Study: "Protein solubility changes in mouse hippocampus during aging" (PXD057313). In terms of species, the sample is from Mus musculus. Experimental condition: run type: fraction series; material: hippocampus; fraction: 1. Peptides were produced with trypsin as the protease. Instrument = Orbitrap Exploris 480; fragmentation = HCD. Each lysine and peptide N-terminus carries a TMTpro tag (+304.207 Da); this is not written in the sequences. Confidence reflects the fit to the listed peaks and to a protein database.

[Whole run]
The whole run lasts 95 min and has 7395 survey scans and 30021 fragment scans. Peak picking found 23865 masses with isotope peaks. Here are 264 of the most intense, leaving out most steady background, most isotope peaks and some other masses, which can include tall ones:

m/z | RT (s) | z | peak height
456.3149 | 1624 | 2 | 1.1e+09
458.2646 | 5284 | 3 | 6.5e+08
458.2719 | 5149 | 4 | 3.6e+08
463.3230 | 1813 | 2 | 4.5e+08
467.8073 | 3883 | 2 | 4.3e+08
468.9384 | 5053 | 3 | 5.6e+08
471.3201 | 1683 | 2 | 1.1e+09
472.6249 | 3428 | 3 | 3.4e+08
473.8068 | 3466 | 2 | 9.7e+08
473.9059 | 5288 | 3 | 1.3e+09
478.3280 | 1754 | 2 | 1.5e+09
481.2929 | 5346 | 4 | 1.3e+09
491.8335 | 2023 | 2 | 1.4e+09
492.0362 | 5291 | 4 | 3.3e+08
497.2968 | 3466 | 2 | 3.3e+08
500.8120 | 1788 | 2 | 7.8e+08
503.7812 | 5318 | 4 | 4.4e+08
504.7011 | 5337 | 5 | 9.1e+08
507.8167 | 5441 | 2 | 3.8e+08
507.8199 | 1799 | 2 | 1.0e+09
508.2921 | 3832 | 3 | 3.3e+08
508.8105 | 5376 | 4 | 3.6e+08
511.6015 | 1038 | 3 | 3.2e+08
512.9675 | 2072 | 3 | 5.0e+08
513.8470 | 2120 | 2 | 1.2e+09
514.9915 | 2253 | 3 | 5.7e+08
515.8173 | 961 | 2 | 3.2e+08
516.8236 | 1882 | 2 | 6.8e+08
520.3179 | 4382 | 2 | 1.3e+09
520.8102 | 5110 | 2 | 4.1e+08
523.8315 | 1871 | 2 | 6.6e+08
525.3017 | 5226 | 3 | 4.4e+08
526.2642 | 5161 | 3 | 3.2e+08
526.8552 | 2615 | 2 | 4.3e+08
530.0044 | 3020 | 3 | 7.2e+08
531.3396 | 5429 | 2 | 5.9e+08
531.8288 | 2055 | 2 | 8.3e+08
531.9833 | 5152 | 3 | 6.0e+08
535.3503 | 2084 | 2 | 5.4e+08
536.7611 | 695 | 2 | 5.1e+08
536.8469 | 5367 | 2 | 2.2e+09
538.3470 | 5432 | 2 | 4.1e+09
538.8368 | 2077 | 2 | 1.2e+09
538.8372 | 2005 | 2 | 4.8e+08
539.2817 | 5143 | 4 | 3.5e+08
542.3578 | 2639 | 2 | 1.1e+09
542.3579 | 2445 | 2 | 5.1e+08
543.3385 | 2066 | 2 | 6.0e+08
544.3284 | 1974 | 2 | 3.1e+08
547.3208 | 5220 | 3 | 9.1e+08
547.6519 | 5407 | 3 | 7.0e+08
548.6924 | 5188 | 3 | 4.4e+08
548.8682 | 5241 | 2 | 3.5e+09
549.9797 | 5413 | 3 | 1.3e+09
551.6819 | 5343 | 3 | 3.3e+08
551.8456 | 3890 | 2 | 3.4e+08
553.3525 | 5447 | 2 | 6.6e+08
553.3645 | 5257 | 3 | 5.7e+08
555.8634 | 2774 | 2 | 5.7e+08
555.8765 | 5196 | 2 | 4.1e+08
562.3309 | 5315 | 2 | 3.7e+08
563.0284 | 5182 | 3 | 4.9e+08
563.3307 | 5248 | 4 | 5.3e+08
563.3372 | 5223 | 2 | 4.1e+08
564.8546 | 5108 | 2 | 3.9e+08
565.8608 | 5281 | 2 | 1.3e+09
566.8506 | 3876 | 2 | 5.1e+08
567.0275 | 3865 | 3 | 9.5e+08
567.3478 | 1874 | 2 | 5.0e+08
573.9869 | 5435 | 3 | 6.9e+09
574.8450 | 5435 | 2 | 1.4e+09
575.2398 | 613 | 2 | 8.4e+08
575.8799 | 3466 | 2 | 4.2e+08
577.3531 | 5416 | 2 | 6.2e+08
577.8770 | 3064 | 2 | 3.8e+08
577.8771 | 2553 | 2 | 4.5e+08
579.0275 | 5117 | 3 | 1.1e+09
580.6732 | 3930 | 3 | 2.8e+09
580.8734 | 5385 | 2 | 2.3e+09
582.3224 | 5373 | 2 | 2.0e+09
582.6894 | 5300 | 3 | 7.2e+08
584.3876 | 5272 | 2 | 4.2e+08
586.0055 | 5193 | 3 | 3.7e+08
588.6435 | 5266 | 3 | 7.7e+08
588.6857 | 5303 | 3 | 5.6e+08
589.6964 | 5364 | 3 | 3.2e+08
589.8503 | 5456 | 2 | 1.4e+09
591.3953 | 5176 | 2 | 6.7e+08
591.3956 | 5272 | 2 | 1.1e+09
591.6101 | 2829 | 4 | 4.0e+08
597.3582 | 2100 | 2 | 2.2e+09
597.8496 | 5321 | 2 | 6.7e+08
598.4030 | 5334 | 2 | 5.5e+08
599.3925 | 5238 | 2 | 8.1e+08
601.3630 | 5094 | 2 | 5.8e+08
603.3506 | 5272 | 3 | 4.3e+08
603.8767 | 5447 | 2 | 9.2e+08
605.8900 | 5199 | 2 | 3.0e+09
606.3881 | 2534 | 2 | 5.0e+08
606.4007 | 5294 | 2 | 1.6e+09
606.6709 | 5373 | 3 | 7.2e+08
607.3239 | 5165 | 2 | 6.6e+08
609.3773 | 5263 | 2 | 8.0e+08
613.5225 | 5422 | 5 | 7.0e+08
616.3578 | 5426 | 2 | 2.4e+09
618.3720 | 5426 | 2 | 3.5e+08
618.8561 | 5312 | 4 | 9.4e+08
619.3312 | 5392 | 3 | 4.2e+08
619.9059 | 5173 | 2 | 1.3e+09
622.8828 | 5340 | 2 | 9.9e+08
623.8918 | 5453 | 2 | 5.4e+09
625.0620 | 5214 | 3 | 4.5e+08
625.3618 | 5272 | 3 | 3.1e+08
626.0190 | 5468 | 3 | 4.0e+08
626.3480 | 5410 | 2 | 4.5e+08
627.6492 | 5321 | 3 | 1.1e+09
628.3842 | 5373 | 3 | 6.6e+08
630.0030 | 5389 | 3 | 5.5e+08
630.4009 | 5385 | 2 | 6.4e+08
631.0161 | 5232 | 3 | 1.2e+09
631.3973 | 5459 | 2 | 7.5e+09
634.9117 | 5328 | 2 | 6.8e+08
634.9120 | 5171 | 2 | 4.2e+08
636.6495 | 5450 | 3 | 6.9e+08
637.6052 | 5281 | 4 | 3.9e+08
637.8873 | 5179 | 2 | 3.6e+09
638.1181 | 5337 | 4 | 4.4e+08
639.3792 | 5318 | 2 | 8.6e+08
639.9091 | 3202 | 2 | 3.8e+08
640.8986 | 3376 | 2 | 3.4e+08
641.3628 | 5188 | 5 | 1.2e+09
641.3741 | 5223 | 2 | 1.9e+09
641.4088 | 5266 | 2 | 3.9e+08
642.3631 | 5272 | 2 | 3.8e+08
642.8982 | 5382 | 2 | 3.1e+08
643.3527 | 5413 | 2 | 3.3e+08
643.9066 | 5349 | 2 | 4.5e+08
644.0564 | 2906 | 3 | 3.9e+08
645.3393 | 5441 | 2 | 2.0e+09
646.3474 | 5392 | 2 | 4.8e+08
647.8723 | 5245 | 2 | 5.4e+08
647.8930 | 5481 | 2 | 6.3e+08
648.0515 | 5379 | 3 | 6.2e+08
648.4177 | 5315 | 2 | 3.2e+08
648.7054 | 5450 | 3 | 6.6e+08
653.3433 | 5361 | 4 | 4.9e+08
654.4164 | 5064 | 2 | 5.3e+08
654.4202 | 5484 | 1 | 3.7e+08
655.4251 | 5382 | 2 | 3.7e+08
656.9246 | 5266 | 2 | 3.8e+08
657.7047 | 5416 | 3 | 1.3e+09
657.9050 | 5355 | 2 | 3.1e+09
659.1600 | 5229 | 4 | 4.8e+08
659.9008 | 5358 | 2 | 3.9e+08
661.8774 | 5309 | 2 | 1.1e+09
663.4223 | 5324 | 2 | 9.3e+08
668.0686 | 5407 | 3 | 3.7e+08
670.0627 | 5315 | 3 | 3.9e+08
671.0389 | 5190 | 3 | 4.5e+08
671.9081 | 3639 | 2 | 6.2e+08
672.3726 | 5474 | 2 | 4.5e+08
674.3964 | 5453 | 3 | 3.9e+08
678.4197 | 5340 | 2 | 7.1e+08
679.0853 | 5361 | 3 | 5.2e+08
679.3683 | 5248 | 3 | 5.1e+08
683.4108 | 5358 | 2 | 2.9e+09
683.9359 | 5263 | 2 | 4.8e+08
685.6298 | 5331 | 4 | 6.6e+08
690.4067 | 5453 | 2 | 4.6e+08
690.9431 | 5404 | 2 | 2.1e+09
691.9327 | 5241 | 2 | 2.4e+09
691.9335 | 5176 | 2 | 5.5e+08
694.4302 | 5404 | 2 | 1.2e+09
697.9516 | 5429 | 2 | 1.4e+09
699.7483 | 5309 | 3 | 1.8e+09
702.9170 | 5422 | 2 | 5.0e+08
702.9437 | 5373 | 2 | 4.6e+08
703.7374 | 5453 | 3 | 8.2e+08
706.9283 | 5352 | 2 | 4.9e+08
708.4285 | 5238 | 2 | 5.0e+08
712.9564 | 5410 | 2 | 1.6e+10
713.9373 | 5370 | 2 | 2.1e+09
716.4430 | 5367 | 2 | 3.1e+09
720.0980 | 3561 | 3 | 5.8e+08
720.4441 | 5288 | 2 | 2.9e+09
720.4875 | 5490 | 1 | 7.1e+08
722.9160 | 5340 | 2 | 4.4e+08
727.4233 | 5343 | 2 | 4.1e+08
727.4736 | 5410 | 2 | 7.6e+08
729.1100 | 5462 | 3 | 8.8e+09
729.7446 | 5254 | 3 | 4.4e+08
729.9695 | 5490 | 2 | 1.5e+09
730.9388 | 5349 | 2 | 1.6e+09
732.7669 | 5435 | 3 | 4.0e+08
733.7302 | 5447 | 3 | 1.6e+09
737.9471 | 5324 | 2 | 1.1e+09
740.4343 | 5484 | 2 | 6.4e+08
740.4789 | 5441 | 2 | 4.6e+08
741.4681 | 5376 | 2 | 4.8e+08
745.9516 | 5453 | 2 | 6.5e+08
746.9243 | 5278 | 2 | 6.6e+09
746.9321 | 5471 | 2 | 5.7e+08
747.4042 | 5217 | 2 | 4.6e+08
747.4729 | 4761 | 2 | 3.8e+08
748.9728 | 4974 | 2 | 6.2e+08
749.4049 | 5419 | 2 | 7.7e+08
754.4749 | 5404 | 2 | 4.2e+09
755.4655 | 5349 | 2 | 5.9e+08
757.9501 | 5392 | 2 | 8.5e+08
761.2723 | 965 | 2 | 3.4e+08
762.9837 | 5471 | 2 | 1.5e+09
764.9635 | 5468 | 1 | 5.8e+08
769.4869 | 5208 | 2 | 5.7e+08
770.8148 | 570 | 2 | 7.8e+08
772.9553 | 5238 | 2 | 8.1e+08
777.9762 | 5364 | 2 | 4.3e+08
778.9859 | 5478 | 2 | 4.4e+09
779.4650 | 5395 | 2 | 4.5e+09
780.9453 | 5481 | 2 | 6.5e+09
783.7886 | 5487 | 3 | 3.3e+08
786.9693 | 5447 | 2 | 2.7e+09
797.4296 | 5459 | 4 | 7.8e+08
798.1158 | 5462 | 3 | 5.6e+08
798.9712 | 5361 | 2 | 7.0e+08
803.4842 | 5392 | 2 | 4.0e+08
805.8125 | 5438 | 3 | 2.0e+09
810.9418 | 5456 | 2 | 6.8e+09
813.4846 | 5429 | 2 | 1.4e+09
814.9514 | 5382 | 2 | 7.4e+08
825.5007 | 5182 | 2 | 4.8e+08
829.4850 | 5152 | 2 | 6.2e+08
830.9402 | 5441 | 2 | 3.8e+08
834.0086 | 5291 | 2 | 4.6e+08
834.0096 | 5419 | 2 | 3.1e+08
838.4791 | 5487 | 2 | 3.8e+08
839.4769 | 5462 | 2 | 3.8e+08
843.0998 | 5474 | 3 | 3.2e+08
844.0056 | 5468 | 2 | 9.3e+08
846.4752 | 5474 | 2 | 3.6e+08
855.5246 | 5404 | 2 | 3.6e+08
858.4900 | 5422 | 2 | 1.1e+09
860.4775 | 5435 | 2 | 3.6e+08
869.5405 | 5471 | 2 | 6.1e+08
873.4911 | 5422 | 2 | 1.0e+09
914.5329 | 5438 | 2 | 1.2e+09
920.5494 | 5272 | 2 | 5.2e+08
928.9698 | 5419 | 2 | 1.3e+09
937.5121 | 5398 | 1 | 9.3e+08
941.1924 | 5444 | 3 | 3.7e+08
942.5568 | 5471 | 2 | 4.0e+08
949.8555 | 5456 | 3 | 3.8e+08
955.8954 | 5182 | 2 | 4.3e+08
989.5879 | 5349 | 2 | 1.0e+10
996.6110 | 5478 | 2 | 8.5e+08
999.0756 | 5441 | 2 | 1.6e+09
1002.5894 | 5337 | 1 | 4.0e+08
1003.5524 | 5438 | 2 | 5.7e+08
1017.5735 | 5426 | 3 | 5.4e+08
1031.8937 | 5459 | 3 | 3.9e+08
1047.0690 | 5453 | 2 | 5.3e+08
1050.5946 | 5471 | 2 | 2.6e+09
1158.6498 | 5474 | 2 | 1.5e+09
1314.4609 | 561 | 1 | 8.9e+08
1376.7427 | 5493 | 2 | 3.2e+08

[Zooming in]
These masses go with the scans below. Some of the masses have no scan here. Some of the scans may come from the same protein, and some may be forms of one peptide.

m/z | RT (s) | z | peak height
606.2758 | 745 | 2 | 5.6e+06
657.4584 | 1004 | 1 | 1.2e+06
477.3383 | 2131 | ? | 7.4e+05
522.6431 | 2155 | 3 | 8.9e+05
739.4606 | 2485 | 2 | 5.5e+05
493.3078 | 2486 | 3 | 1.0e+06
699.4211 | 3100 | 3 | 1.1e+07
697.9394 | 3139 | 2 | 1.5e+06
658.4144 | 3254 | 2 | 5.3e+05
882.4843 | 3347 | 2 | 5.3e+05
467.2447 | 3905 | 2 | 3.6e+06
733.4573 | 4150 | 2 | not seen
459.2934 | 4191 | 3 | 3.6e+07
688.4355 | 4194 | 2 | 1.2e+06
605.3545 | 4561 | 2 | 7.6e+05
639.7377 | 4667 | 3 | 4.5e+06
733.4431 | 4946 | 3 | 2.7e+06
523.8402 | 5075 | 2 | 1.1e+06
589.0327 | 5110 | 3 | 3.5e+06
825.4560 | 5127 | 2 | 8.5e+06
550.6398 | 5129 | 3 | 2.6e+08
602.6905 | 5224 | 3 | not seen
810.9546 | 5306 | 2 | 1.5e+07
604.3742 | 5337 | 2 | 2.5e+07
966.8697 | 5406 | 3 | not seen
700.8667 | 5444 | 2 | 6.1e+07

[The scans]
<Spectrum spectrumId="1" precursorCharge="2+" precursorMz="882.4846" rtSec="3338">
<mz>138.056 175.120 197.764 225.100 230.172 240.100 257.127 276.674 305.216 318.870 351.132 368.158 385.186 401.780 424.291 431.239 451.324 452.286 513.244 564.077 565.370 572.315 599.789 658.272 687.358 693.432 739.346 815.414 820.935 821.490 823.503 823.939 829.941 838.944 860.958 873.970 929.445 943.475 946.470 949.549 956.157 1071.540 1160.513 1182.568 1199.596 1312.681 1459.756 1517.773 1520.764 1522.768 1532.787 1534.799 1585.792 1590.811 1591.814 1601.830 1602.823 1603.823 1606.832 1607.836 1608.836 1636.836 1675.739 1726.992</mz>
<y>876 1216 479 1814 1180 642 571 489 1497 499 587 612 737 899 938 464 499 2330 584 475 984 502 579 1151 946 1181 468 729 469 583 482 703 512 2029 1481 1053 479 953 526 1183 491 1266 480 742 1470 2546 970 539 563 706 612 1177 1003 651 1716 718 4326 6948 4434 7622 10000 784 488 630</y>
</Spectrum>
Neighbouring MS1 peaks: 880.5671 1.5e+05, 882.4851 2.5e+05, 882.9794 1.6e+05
Leading candidate: FLQQQQQQQQR
Est. probability: 99%
Source protein: Cytoplasmic tRNA 2-thiolation protein 2 (Ctu2, Q3U308)
Annotation:
* 175.120 = y1
* 431.239 = y3
* 687.358 = y5
* 815.414 = y6
* 943.475 = y7
* 1071.540 = y8
* 1199.596 = y9
* 1312.681 = y10
* 452.286 = b1
* 565.370 = b2
* 693.432 = b3
* 821.490 = b4
* 949.549 = b5
* 1182.568 = y9-17
* 424.291 = a1
* 873.970 = precursor-17^2
* 385.186 = int QQQ
* 513.244 = int QQQQ
* 305.216 = tag ion

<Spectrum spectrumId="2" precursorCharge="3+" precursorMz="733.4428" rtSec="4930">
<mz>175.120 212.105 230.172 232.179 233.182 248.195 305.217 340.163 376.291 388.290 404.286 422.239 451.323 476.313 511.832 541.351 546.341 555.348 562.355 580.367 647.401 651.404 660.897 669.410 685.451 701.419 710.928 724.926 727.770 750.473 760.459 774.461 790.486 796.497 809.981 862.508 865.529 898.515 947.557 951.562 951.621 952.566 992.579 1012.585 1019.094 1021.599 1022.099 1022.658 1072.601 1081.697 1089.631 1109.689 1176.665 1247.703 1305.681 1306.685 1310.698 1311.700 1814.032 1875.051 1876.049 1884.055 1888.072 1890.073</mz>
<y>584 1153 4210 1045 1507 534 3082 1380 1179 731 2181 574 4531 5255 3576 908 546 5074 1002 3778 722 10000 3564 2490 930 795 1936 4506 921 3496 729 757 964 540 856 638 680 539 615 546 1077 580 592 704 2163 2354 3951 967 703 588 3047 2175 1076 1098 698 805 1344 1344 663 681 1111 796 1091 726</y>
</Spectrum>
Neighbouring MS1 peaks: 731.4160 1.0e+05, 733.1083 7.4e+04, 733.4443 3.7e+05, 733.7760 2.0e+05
Leading candidate: VKDASPNQVAEK
Est. probability: 99%
Source protein: ER membrane protein complex subunit 8 (Emc8, O70378)
Annotation:
* 451.323 = y1
* 580.367 = y2
* 651.404 = y3
* 750.473 = y4
* 992.579 = y6
* 1089.631 = y7
* 1176.665 = y8
* 1247.703 = y9
* 404.286 = b1
* 951.621 = b3
* 476.313 = b3^2
* 1022.658 = b4
* 511.832 = b4^2
* 1109.689 = b5
* 555.348 = b5^2
* 660.897 = b7^2
* 724.926 = b8^2
* 774.461 = b9^2
* 809.981 = b10^2
* 562.355 = y2-18
* 1072.601 = y7-17
* 546.341 = b5-18^2
* 376.291 = a1
* 1081.697 = a5
* 727.770 = precursor-17^3
* 212.105 = int PN
* 340.163 = int PNQ
* 305.217 = tag ion

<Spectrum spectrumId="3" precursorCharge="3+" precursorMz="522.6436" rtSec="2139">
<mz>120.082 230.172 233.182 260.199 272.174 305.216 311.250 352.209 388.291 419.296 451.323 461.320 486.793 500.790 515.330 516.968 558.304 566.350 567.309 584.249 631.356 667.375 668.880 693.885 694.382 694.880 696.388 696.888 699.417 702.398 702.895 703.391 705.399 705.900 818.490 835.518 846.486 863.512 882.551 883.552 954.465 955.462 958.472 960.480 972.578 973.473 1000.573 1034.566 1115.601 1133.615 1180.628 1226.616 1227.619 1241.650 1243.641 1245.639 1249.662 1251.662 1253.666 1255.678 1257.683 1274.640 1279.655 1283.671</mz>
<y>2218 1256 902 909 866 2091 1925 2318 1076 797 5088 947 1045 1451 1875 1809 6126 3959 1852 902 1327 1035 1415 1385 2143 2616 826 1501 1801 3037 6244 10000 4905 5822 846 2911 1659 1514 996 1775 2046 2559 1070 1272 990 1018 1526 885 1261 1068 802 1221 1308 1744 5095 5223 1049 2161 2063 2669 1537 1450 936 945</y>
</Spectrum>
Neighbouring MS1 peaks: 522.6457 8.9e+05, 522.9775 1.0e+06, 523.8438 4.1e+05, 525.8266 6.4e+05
Leading candidate: RAPSFHDK
Est. probability: 99%
Source protein: Cytochrome c oxidase subunit 7B, mitochondrial (Cox7b, P56393)
Annotation:
* 451.323 = y1
* 566.350 = y2
* 352.209 = y3^2
* 1034.566 = y6
* 461.320 = b1
* 863.512 = b5
* 1000.573 = b6
* 500.790 = b6^2
* 1115.601 = b7
* 558.304 = b7^2
* 515.330 = b2-17
* 699.417 = b4-17
* 846.486 = b5-17
* 835.518 = a5
* 972.578 = a6
* 516.968 = precursor-17^3
* 584.249 = int PSFHD
* 120.082 = immonium F
* 305.216 = tag ion

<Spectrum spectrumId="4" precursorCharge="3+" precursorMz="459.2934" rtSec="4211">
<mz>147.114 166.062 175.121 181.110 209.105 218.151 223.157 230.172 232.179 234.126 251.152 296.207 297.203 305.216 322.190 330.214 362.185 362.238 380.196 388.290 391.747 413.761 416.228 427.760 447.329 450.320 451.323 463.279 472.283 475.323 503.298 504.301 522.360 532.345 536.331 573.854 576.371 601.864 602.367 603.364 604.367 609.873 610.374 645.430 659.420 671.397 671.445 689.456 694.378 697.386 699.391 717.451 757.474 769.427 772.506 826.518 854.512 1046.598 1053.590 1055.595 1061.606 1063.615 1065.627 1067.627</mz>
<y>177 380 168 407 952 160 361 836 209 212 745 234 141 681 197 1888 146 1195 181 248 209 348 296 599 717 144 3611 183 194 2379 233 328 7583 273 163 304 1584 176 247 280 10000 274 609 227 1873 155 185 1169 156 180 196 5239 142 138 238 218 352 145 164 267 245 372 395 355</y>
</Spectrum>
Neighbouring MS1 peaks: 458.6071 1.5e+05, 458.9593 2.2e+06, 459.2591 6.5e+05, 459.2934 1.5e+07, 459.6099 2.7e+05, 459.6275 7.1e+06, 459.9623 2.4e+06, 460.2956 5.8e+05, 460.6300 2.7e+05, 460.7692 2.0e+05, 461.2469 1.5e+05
Leading candidate: GLELHAK
Est. probability: 99%
Source protein: Electron transfer flavoprotein-ubiquinone oxidoreductase, mitochondrial (Etfdh, Q921G7)
Annotation:
* 451.323 = y1
* 522.360 = y2
* 659.420 = y3
* 330.214 = y3^2
* 772.506 = y4
* 362.238 = b1
* 475.323 = b2
* 604.367 = b3
* 717.451 = b4
* 854.512 = b5
* 427.760 = b5^2
* 463.279 = b6^2
* 447.329 = a2
* 576.371 = a3
* 689.456 = a4
* 826.518 = a5
* 181.110 = int HA-28
* 209.105 = int HA
* 223.157 = int LH-28
* 251.152 = int LH
* 322.190 = int LHA
* 362.185 = int ELH-18
* 380.196 = int ELH
* 305.216 = tag ion

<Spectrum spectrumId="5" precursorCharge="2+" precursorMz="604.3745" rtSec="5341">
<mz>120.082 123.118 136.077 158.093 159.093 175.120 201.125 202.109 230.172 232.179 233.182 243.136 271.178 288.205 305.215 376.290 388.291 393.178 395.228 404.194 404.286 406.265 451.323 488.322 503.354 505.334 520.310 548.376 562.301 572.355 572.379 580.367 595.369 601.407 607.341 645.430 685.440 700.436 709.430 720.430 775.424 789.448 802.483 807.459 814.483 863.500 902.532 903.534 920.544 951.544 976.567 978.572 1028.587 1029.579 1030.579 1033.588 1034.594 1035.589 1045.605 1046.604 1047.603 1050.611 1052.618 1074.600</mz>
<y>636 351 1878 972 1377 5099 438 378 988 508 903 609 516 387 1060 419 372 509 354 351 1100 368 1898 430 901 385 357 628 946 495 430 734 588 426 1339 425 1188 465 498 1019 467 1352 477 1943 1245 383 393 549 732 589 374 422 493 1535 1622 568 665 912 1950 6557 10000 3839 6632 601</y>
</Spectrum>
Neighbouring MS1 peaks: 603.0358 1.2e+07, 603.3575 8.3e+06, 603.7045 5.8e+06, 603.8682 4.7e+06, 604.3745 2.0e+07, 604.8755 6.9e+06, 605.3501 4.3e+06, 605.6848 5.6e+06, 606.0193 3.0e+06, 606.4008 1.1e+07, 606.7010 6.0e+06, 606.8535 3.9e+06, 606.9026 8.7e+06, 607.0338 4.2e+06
Leading candidate: TNSLSLIR
Est. probability: 99%
Source protein: Hyccin 2 (Hycc2, Q8C729)
Annotation:
* 175.120 = y1
* 288.205 = y2
* 488.322 = y4
* 601.407 = y5
* 802.483 = y7
* 406.265 = b1
* 520.310 = b2
* 607.341 = b3
* 720.430 = b4
* 807.459 = b5
* 920.544 = b6
* 158.093 = y1-17
* 271.178 = y2-17
* 789.448 = b5-18
* 902.532 = b6-18
* 595.369 = precursor-18^2
* 305.215 = tag ion

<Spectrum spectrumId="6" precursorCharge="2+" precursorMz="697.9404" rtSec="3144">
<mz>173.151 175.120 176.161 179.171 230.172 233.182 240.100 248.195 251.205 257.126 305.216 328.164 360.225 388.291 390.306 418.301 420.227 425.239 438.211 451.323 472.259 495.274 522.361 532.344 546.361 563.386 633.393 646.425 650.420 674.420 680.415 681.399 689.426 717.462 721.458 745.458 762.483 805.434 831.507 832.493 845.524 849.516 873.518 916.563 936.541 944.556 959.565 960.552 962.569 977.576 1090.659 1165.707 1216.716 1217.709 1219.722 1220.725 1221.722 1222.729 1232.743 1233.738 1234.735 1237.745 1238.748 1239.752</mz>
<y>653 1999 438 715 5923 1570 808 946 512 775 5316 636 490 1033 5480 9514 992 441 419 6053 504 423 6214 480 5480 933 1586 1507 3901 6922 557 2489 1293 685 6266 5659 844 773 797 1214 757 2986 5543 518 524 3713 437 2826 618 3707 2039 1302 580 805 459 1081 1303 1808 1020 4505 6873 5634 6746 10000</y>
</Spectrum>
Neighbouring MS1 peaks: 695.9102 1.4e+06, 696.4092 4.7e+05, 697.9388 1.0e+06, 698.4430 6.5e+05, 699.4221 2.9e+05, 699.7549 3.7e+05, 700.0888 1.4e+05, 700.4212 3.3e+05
Leading candidate: IQQAQAK
Est. probability: 99%
Source protein: 2-(3-amino-3-carboxypropyl)histidine synthase subunit 1 (Dph1, Q5NCQ5)
Annotation:
* 451.323 = y1
* 522.361 = y2
* 650.420 = y3
* 721.458 = y4
* 849.516 = y5
* 977.576 = y6
* 418.301 = b1
* 546.361 = b2
* 674.420 = b3
* 745.458 = b4
* 873.518 = b5
* 944.556 = b6
* 633.393 = y3-17
* 832.493 = y5-17
* 960.552 = y6-17
* 390.306 = a1
* 646.425 = a3
* 717.462 = a4
* 845.524 = a5
* 916.563 = a6
* 689.426 = precursor-17^2
* 257.126 = int QQ
* 328.164 = int QQA
* 305.216 = tag ion

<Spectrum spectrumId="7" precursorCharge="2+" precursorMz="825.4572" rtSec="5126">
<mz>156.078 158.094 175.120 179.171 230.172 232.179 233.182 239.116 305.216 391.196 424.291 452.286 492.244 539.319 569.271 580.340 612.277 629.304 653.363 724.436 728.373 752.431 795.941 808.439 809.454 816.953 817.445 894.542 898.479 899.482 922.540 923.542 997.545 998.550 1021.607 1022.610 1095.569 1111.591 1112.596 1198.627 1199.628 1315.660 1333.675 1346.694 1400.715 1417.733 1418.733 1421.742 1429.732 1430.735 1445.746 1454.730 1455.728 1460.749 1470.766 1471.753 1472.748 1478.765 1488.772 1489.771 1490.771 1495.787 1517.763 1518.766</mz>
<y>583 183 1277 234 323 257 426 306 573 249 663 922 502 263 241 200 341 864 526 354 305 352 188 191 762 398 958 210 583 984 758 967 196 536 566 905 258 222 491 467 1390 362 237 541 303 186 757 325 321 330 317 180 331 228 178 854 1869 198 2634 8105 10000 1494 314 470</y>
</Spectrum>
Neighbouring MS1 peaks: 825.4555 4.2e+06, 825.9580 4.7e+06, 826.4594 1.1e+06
Leading candidate: FSNVGLVHTSER
Est. probability: 99%
Source protein: SRC kinase signaling inhibitor 1 (Srcin1, Q9QWI6)
Annotation:
* 175.120 = y1
* 391.196 = y3
* 492.244 = y4
* 629.304 = y5
* 728.373 = y6
* 898.479 = y8
* 997.545 = y9
* 1111.591 = y10
* 1198.627 = y11
* 452.286 = b1
* 539.319 = b2
* 653.363 = b3
* 752.431 = b4
* 809.454 = b5
* 922.540 = b6
* 1021.607 = b7
* 158.094 = y1-17
* 612.277 = y5-17
* 424.291 = a1
* 724.436 = a4
* 894.542 = a6
* 305.216 = tag ion

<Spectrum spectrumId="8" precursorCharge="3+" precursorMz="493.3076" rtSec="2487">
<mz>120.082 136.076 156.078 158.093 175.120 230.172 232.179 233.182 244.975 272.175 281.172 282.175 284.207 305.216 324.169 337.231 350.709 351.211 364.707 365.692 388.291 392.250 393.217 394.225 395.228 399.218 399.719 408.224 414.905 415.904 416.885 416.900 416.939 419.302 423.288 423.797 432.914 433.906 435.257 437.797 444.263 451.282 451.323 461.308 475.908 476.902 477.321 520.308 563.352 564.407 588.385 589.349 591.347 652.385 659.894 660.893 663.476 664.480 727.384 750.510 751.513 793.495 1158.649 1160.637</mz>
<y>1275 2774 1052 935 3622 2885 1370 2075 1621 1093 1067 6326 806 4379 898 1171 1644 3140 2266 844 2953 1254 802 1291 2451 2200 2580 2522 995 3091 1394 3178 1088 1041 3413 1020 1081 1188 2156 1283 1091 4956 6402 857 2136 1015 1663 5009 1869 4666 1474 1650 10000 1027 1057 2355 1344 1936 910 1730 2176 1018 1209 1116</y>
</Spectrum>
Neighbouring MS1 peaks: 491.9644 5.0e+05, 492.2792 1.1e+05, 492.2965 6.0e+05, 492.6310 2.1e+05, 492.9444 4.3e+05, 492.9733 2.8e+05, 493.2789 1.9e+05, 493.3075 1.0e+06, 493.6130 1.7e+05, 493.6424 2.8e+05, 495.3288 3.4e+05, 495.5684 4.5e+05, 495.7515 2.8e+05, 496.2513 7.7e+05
Leading candidate: SQAHSVLK
Est. probability: 99%
Source protein: PHD finger protein 3 (Phf3, B2RQG2)
Annotation:
* 451.323 = y1
* 564.407 = y2
* 663.476 = y3
* 750.510 = y4
* 392.250 = b1
* 520.308 = b2
* 591.347 = b3
* 364.707 = b4^2
* 408.224 = b5^2
* 399.218 = b5-18^2
* 563.352 = a3
* 324.169 = int HSV
* 305.216 = tag ion

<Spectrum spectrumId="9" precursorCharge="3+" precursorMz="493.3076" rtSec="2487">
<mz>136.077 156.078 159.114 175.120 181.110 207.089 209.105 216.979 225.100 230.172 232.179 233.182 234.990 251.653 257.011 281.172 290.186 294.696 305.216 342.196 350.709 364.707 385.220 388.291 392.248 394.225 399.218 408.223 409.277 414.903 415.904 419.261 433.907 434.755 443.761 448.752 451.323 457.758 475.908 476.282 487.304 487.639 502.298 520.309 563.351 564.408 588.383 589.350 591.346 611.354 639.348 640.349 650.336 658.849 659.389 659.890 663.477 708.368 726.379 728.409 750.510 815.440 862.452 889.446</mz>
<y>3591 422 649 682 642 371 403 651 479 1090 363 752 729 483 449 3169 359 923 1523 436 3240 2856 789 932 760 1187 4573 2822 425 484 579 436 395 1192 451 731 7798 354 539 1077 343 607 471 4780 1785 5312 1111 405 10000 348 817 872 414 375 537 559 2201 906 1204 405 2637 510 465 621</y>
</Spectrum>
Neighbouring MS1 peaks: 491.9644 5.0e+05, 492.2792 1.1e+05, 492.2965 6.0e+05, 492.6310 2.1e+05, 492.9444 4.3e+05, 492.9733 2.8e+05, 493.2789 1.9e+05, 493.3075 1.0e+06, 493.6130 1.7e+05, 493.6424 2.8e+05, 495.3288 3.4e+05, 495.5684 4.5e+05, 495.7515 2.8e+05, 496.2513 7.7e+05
The same precursor as scan 8 and at about the same time. Recurring here: scan 8's b2, b3, b4^2, b5^2, y1, y2, y3 and y4.
Leading candidate: SQAHSVLK
Est. probability: 99%
Source protein: PHD finger protein 3 (Phf3, B2RQG2)
Annotation:
* 451.323 = y1
* 564.408 = y2
* 663.477 = y3
* 750.510 = y4
* 392.248 = b1
* 520.309 = b2
* 591.346 = b3
* 728.409 = b4
* 364.707 = b4^2
* 815.440 = b5
* 408.223 = b5^2
* 457.758 = b6^2
* 502.298 = b2-18
* 399.218 = b5-18^2
* 448.752 = b6-18^2
* 563.351 = a3
* 487.304 = precursor-18^3
* 181.110 = int AH-28
* 207.089 = int HS-18
* 209.105 = int AH
* 225.100 = int HS
* 305.216 = tag ion
* 487.639 = precursor-18^3+i

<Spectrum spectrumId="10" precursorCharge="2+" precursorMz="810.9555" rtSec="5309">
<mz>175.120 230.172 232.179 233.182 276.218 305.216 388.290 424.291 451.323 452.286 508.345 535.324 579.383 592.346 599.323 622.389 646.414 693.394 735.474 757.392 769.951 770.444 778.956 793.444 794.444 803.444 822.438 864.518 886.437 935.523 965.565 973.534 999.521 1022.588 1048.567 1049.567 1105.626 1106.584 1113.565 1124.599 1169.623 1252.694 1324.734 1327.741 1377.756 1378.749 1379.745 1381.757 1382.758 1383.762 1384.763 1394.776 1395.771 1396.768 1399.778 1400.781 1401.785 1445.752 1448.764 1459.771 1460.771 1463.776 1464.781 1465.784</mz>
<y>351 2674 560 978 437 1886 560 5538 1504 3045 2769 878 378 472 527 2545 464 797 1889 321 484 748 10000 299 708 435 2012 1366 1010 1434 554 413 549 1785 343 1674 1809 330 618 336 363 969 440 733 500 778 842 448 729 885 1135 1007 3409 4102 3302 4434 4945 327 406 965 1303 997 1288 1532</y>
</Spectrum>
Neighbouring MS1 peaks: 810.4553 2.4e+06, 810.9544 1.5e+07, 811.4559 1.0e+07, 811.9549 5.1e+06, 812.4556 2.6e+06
Leading candidate: FM[+15.9949]GTELNGK
Est. probability: 99%
Source protein: D-3-phosphoglycerate dehydrogenase (Phgdh, Q61753)
Annotation:
* 451.323 = y1
* 508.345 = y2
* 622.389 = y3
* 735.474 = y4
* 864.518 = y5
* 965.565 = y6
* 1022.588 = y7
* 1169.623 = y8
* 452.286 = b1
* 599.323 = b2
* 757.392 = b4
* 886.437 = b5
* 999.521 = b6
* 1113.565 = b7
* 1105.626 = y8-64
* 535.324 = b2-64
* 592.346 = b3-64
* 693.394 = b4-64
* 822.438 = b5-64
* 935.523 = b6-64
* 1049.567 = b7-64
* 1106.584 = b8-64
* 424.291 = a1
* 778.956 = precursor-64^2
* 305.216 = tag ion

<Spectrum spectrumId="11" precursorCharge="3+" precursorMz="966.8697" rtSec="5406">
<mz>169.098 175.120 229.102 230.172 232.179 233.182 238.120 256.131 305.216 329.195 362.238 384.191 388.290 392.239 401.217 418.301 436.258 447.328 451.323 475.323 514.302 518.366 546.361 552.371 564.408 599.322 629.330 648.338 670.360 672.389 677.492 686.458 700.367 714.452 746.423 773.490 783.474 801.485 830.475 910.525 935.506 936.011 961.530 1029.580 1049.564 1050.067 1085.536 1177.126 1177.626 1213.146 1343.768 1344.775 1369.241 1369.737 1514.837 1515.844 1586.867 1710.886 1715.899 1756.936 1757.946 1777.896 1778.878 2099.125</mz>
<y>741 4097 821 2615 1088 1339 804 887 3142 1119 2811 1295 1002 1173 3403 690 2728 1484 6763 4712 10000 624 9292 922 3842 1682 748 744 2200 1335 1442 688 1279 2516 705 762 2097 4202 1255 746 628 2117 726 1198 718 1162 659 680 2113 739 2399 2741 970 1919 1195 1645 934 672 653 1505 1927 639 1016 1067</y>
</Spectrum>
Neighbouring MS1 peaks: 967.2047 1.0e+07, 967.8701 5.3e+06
Leading candidate: GIAPASPMLGNAGNPNKADIPER
Est. probability: 99%
Source protein: MAP/microtubule affinity-regulating kinase 3 (Mark3, Q03141)
Annotation:
* 175.120 = y1
* 401.217 = y3
* 514.302 = y4
* 629.330 = y5
* 700.367 = y6
* 1343.768 = y9
* 672.389 = y9^2
* 1514.837 = y11
* 1756.936 = y14
* 935.506 = y15^2
* 1049.564 = y17^2
* 1177.126 = y20^2
* 362.238 = b1
* 475.323 = b2
* 546.361 = b3
* 714.452 = b5
* 801.485 = b6
* 1029.580 = b8
* 384.191 = y3-17
* 783.474 = b6-18
* 447.328 = a2
* 518.366 = a3
* 686.458 = a5
* 773.490 = a6
* 169.098 = int AP
* 229.102 = int PM
* 238.120 = int PAS-18
* 256.131 = int PAS
* 830.475 = int PNKAD
* 305.216 = tag ion
* 1050.067 = y17^2+i
* 1344.775 = y9+i
* 1515.844 = y11+i
* 1757.946 = y14+i

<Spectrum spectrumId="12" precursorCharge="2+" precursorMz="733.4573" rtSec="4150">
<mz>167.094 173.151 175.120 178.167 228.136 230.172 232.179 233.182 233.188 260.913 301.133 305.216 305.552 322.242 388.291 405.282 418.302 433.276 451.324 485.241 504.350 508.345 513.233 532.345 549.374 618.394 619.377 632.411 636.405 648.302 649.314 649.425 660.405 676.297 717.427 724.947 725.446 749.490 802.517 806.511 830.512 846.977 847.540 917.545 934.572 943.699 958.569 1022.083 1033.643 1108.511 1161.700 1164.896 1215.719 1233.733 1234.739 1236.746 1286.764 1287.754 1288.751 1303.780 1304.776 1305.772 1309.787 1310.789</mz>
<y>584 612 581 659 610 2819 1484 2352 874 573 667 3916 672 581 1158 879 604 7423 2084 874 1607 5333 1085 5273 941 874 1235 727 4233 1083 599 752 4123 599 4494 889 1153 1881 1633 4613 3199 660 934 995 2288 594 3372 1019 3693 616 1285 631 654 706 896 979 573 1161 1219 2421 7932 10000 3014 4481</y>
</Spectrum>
Leading candidate: QVQGLQGK
Est. probability: 99%
Source protein: E3 ubiquitin-protein ligase HERC2 (Herc2, Q4U2R1)
Annotation:
* 451.324 = y1
* 508.345 = y2
* 636.405 = y3
* 749.490 = y4
* 806.511 = y5
* 934.572 = y6
* 1033.643 = y7
* 433.276 = b1
* 532.345 = b2
* 660.405 = b3
* 717.427 = b4
* 830.512 = b5
* 958.569 = b6
* 618.394 = y3-18
* 619.377 = y3-17
* 917.545 = y6-17
* 405.282 = a1
* 504.350 = a2
* 632.411 = a3
* 802.517 = a5
* 724.947 = precursor-17^2
* 228.136 = int VQ
* 305.216 = tag ion
* 725.446 = precursor-17^2+i

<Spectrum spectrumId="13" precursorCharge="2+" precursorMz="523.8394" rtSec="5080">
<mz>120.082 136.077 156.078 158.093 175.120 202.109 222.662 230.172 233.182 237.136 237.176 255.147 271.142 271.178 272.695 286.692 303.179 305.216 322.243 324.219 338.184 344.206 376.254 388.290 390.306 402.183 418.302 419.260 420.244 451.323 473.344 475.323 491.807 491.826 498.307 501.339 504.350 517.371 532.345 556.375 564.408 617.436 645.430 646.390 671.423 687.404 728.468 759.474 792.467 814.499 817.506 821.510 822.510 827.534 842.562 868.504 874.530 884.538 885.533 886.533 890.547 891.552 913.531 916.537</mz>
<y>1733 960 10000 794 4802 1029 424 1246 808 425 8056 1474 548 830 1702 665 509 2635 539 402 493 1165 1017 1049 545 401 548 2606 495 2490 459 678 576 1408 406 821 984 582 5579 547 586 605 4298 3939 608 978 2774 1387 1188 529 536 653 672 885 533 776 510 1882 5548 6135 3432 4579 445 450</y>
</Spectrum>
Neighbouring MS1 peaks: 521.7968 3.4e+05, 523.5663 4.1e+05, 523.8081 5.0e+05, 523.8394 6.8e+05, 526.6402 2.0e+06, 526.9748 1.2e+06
Leading candidate: AVGNILR
Est. probability: 80%
Next best: other (20%)
Source protein: Protein furry homolog (Fry, E9Q8I9), if the peptide is right
Annotation:
* 175.120 = y1
* 671.423 = y6
* 376.254 = b1
* 475.323 = b2
* 532.345 = b3
* 646.390 = b4
* 759.474 = b5
* 158.093 = y1-17
* 271.178 = y2-17
* 498.307 = y4-17
* 504.350 = a3
* 305.216 = tag ion

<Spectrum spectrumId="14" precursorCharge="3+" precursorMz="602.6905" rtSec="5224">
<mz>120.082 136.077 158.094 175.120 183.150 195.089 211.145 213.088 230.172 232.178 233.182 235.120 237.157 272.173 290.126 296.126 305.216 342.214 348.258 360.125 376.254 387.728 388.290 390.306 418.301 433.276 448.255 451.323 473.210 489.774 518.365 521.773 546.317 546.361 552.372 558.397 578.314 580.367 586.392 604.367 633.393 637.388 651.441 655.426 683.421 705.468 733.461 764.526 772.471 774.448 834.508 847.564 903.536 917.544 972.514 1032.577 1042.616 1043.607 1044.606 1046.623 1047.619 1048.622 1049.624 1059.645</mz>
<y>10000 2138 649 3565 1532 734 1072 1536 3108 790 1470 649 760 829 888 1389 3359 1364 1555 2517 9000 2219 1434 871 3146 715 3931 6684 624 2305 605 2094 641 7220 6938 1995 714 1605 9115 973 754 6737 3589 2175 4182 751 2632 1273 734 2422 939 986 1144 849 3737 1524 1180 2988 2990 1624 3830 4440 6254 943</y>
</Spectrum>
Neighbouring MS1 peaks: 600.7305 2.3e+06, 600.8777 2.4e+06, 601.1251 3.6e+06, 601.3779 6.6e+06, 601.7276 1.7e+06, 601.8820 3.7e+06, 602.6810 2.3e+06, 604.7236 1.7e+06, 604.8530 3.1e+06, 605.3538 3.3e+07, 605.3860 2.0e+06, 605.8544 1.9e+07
Leading candidate: LQHPDM[+15.9949]LVTK
Est. probability: 99%
Source protein: Band 4.1-like protein 1 (Epb41l1, Q9Z2H5)
Annotation:
* 451.323 = y1
* 552.372 = y2
* 651.441 = y3
* 764.526 = y4
* 418.301 = b1
* 546.361 = b2
* 683.421 = b3
* 342.214 = b3^2
* 448.255 = b5^2
* 521.773 = b6^2
* 578.314 = b7^2
* 847.564 = y5-64
* 1059.645 = y7-64
* 390.306 = a1
* 518.365 = a2
* 655.426 = a3
* 903.536 = precursor^2
* 360.125 = int PDM[+15.9949]
* 473.210 = int PDM[+15.9949]L
* 305.216 = tag ion

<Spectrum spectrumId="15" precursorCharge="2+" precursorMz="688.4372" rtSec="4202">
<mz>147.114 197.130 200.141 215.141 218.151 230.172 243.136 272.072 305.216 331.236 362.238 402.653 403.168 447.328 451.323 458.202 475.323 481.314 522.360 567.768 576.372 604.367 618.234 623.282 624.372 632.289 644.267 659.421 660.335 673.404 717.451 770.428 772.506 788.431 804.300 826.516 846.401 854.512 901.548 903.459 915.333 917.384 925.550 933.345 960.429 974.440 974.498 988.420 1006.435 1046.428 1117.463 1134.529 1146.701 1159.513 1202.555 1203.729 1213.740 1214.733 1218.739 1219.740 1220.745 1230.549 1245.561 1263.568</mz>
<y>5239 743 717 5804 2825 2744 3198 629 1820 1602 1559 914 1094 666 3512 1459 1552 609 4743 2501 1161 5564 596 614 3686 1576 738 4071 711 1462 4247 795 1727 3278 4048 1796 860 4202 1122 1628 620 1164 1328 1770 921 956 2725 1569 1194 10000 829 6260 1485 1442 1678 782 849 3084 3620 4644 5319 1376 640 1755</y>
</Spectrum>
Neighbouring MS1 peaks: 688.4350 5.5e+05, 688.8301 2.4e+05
The same neutral mass as scan 4, at another charge and at about the same time. Shared peaks include scan 4's b2, b3, b4, b5, y1, y2, y3 and y4.
Leading candidate: GLELHAK
Est. probability: 99%
Source protein: Electron transfer flavoprotein-ubiquinone oxidoreductase, mitochondrial (Etfdh, Q921G7)
Annotation:
* 451.323 = y1
* 522.360 = y2
* 659.421 = y3
* 772.506 = y4
* 901.548 = y5
* 362.238 = b1
* 475.323 = b2
* 604.367 = b3
* 717.451 = b4
* 854.512 = b5
* 925.550 = b6
* 447.328 = a2
* 576.372 = a3
* 826.516 = a5
* 305.216 = tag ion

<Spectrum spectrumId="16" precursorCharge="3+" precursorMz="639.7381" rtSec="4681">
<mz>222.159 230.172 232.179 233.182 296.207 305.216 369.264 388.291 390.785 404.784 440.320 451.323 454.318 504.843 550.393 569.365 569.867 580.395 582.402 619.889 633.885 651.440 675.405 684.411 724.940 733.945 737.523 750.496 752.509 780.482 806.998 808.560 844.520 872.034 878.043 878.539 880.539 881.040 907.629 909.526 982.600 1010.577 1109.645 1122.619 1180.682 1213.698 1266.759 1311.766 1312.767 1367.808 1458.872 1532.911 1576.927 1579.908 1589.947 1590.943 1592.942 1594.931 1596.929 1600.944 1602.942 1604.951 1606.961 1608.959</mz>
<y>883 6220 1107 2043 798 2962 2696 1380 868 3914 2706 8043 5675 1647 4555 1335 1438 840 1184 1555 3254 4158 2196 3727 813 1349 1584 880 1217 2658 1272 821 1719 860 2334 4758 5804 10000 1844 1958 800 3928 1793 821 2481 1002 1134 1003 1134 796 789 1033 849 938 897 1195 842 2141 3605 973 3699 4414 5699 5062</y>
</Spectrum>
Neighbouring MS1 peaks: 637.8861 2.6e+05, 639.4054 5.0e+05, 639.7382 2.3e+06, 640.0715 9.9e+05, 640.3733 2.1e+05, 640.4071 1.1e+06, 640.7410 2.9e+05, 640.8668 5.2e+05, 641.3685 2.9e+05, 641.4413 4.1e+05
Leading candidate: KAVTEETVK
Est. probability: 99%
Source protein: Tryptophan--tRNA ligase, cytoplasmic (Wars1, P32921)
Annotation:
* 451.323 = y1
* 550.393 = y2
* 651.440 = y3
* 780.482 = y4
* 909.526 = y5
* 1010.577 = y6
* 1109.645 = y7
* 1180.682 = y8
* 737.523 = b1
* 369.264 = b1^2
* 808.560 = b2
* 404.784 = b2^2
* 907.629 = b3
* 454.318 = b3^2
* 504.843 = b4^2
* 569.365 = b5^2
* 1266.759 = b6
* 633.885 = b6^2
* 1367.808 = b7
* 684.411 = b7^2
* 733.945 = b8^2
* 675.405 = b7-18^2
* 724.940 = b8-18^2
* 305.216 = tag ion
* 569.867 = b5^2+i

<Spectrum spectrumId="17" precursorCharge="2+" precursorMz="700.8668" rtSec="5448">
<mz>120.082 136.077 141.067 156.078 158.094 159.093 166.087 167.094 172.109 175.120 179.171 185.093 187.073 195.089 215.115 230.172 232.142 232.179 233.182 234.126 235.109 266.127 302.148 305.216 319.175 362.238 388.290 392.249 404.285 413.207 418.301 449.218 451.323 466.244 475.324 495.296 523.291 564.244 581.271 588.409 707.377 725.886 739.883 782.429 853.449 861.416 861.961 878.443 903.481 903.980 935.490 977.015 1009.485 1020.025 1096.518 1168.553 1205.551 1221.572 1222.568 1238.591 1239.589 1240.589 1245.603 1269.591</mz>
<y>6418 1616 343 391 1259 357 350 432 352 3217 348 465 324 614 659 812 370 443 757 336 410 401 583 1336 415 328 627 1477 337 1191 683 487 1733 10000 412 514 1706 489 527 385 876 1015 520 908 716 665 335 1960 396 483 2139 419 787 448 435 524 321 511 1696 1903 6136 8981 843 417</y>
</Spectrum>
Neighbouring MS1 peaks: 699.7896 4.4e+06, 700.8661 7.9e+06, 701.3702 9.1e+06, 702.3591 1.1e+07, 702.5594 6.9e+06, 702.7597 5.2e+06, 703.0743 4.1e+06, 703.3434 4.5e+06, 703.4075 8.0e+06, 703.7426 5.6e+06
Leading candidate: SMPSLDFSGR
Est. probability: 99%
Source protein: Sorbin and SH3 domain-containing protein 1 (Sorbs1, Q62417)
Annotation:
* 175.120 = y1
* 232.142 = y2
* 319.175 = y3
* 466.244 = y4
* 581.271 = y5
* 878.443 = y8
* 1009.485 = y9
* 392.249 = b1
* 523.291 = b2
* 707.377 = b4
* 935.490 = b6
* 158.094 = y1-17
* 215.115 = y2-17
* 302.148 = y3-17
* 449.218 = y4-17
* 564.244 = y5-17
* 861.416 = y8-17
* 495.296 = a2
* 185.093 = int PS
* 235.109 = int FS
* 413.207 = int PSLD
* 120.082 = immonium F
* 305.216 = tag ion

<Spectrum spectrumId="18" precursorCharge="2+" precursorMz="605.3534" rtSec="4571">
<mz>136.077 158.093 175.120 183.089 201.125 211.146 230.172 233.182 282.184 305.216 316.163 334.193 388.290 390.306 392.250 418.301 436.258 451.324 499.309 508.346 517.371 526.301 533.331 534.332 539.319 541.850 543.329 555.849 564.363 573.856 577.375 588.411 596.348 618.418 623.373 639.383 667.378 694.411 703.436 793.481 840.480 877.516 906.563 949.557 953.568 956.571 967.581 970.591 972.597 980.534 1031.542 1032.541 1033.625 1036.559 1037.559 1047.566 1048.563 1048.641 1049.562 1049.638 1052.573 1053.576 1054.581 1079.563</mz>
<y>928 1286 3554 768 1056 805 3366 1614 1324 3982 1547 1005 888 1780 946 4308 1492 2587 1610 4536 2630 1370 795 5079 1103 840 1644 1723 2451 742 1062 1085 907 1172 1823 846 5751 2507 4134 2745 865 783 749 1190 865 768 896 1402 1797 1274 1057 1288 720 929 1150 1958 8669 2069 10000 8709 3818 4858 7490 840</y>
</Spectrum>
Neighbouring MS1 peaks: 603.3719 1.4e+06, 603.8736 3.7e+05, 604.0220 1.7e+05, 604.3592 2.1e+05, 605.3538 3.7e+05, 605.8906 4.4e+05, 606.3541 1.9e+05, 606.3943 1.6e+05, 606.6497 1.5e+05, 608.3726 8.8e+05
Leading candidate: SFQPLASR
Est. probability: 90%
Source protein: Clasp2 protein (Clasp2, B9EJA4)
Annotation:
* 175.120 = y1
* 543.329 = y5
* 392.250 = b1
* 539.319 = b2
* 667.378 = b3
* 877.516 = b5
* 158.093 = y1-17
* 316.163 = y3-17
* 526.301 = y5-17
* 639.383 = a3
* 596.348 = precursor-18^2
* 305.216 = tag ion

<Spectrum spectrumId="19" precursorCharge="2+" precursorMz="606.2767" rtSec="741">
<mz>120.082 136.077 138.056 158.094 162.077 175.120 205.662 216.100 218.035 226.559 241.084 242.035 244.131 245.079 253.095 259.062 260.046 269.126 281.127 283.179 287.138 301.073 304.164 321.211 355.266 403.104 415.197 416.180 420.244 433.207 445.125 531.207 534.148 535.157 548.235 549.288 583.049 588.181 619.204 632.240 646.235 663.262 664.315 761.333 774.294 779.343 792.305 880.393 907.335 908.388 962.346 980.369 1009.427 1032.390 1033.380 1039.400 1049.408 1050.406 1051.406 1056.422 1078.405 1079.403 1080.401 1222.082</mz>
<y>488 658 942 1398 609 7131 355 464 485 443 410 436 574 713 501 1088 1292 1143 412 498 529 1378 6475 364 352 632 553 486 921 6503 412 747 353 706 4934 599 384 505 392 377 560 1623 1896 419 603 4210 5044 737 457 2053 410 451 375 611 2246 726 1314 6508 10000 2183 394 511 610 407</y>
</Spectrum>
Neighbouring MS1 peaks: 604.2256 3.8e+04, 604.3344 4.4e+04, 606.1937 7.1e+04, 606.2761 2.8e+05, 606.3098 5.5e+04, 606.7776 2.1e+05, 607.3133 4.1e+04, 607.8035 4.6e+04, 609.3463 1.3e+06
Leading candidate: DEDDEER
Est. probability: 99%
Source protein: SRC kinase signaling inhibitor 1 (Srcin1, Q9QWI6)
Annotation:
* 175.120 = y1
* 304.164 = y2
* 433.207 = y3
* 548.235 = y4
* 663.262 = y5
* 792.305 = y6
* 420.244 = b1
* 549.288 = b2
* 664.315 = b3
* 779.343 = b4
* 908.388 = b5
* 158.094 = y1-17
* 287.138 = y2-17
* 415.197 = y3-18
* 416.180 = y3-17
* 531.207 = y4-17
* 646.235 = y5-17
* 774.294 = y6-18
* 761.333 = b4-18
* 880.393 = a5
* 245.079 = int ED

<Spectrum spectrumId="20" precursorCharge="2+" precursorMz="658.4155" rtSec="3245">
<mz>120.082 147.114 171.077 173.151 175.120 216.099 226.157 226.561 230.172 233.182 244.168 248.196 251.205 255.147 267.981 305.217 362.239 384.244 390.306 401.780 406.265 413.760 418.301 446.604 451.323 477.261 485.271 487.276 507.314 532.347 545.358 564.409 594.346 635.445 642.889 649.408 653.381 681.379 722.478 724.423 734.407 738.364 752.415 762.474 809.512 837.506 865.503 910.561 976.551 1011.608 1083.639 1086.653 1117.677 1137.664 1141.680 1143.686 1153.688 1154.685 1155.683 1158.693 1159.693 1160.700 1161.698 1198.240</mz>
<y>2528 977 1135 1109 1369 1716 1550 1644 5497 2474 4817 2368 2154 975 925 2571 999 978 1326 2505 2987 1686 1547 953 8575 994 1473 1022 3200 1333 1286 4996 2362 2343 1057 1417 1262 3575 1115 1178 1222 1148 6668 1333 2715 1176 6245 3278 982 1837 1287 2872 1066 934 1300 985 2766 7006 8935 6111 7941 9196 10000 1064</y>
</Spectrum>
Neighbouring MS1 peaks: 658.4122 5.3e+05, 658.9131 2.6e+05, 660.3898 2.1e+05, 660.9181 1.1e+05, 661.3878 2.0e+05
Leading candidate: TTSSALK
Est. probability: 99%
Source protein: Phosphatidylinositol 4-phosphate 5-kinase type-1 alpha (Pip5k1a, P70182)
Annotation:
* 451.323 = y1
* 564.409 = y2
* 635.445 = y3
* 722.478 = y4
* 809.512 = y5
* 910.561 = y6
* 406.265 = b1
* 507.314 = b2
* 594.346 = b3
* 681.379 = b4
* 752.415 = b5
* 865.503 = b6
* 734.407 = b5-18
* 653.381 = a4
* 724.423 = a5
* 837.506 = a6
* 649.408 = precursor-18^2
* 305.217 = tag ion

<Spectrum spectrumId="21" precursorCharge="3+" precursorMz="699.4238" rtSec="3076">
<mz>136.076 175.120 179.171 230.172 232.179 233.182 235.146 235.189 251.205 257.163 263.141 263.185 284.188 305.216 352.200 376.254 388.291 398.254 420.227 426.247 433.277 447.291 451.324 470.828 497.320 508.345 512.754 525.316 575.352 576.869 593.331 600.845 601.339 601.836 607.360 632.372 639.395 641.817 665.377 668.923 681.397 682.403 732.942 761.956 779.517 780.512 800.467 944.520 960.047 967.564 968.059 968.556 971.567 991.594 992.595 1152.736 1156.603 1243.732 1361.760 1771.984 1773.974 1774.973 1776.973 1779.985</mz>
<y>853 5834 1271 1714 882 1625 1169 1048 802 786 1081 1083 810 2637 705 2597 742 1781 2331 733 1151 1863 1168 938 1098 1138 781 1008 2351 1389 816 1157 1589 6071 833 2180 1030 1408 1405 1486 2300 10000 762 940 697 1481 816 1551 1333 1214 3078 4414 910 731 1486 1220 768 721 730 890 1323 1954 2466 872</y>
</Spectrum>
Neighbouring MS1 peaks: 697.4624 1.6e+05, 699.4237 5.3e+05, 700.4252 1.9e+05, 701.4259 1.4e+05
Leading candidate: AAQGPAGSPDKGK
Est. probability: 90%
Source protein: SRC kinase signaling inhibitor 1 (Srcin1, Q9QWI6)
Annotation:
* 451.324 = y1
* 508.345 = y2
* 470.828 = y3^2
* 1152.736 = y5
* 576.869 = y5^2
* 732.942 = y9^2
* 376.254 = b1
* 447.291 = b2
* 575.352 = b3
* 632.372 = b4
* 800.467 = b6
* 944.520 = b8
* 1156.603 = b10
* 305.216 = tag ion

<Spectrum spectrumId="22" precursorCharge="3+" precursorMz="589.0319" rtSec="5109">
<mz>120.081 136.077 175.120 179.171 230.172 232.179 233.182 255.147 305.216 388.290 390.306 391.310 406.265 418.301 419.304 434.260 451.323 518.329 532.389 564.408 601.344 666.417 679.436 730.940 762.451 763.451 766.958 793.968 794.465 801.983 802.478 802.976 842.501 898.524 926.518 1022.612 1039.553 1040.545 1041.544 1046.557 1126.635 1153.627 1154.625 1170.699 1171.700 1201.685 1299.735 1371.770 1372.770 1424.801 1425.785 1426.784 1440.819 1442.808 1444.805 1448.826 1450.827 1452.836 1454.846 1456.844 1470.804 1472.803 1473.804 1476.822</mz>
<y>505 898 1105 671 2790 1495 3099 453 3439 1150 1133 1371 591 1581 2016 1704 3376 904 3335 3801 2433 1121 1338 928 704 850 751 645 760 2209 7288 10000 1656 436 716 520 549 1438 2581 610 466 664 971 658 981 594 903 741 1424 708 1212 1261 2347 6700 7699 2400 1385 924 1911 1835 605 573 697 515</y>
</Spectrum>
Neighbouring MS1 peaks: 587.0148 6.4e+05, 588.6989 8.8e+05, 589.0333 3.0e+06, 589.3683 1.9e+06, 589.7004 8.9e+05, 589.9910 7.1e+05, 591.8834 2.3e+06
Leading candidate: EGKYDLK
Est. probability: 99%
Source protein: E3 ubiquitin-protein ligase HERC2 (Herc2, Q4U2R1)
Annotation:
* 451.323 = y1
* 564.408 = y2
* 679.436 = y3
* 842.501 = y4
* 666.417 = y6^2
* 434.260 = b1
* 1201.685 = b5
* 601.344 = b5^2
* 406.265 = a1
* 136.077 = immonium Y
* 305.216 = tag ion

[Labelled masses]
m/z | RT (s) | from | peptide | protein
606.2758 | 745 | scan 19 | DEDDEER | Srcin1
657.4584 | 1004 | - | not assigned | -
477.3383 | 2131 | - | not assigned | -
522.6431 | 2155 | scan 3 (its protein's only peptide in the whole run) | RAPSFHDK | Cox7b (rests on one peptide)
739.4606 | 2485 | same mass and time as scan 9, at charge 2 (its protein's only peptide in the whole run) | SQAHSVLK | Phf3 (rests on one peptide)
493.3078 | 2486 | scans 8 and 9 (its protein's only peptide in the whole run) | SQAHSVLK | Phf3 (rests on one peptide)
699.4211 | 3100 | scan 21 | AAQGPAGSPDKGK | Srcin1
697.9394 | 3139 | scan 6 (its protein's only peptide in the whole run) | IQQAQAK | Dph1 (rests on one peptide)
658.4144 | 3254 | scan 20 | TTSSALK | Pip5k1a
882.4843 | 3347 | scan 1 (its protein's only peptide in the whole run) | FLQQQQQQQQR | Ctu2 (rests on one peptide)
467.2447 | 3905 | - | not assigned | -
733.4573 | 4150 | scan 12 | QVQGLQGK | Herc2
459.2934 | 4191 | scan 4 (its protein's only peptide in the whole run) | GLELHAK | Etfdh (rests on one peptide)
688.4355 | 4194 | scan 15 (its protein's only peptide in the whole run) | GLELHAK | Etfdh (rests on one peptide)
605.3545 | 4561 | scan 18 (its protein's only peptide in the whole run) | SFQPLASR | Clasp2 (rests on one peptide)
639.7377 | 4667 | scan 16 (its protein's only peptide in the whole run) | KAVTEETVK | Wars1 (rests on one peptide)
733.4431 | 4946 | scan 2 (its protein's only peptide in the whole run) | VKDASPNQVAEK | Emc8 (rests on one peptide)
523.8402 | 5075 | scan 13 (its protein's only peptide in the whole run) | AVGNILR (uncertain) | Fry, if the peptide is right (rests on one peptide)
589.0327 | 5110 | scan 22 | EGKYDLK | Herc2
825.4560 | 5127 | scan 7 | FSNVGLVHTSER | Srcin1
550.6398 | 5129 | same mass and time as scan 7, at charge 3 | FSNVGLVHTSER | Srcin1
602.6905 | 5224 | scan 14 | LQHPDM[+15.9949]LVTK | Epb41l1
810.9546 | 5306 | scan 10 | FM[+15.9949]GTELNGK | Phgdh
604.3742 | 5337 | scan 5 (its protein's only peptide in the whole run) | TNSLSLIR | Hycc2 (rests on one peptide)
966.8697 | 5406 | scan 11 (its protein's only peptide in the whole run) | GIAPASPMLGNAGNPNKADIPER | Mark3 (rests on one peptide)
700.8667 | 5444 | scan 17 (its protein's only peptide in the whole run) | SMPSLDFSGR | Sorbs1 (rests on one peptide)

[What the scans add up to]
- Scans 7, 19 and 21: 3 peptides of SRC kinase signaling inhibitor 1 (Srcin1, Q9QWI6). These scans cover residues 78-89, 1145-1151 and 1178-1190 of its 1250 residues.
- Scans 12 and 22: 2 peptides of E3 ubiquitin-protein ligase HERC2 (Herc2, Q4U2R1). These scans cover residues 1922-1928 and 4244-4251 of its 4836 residues.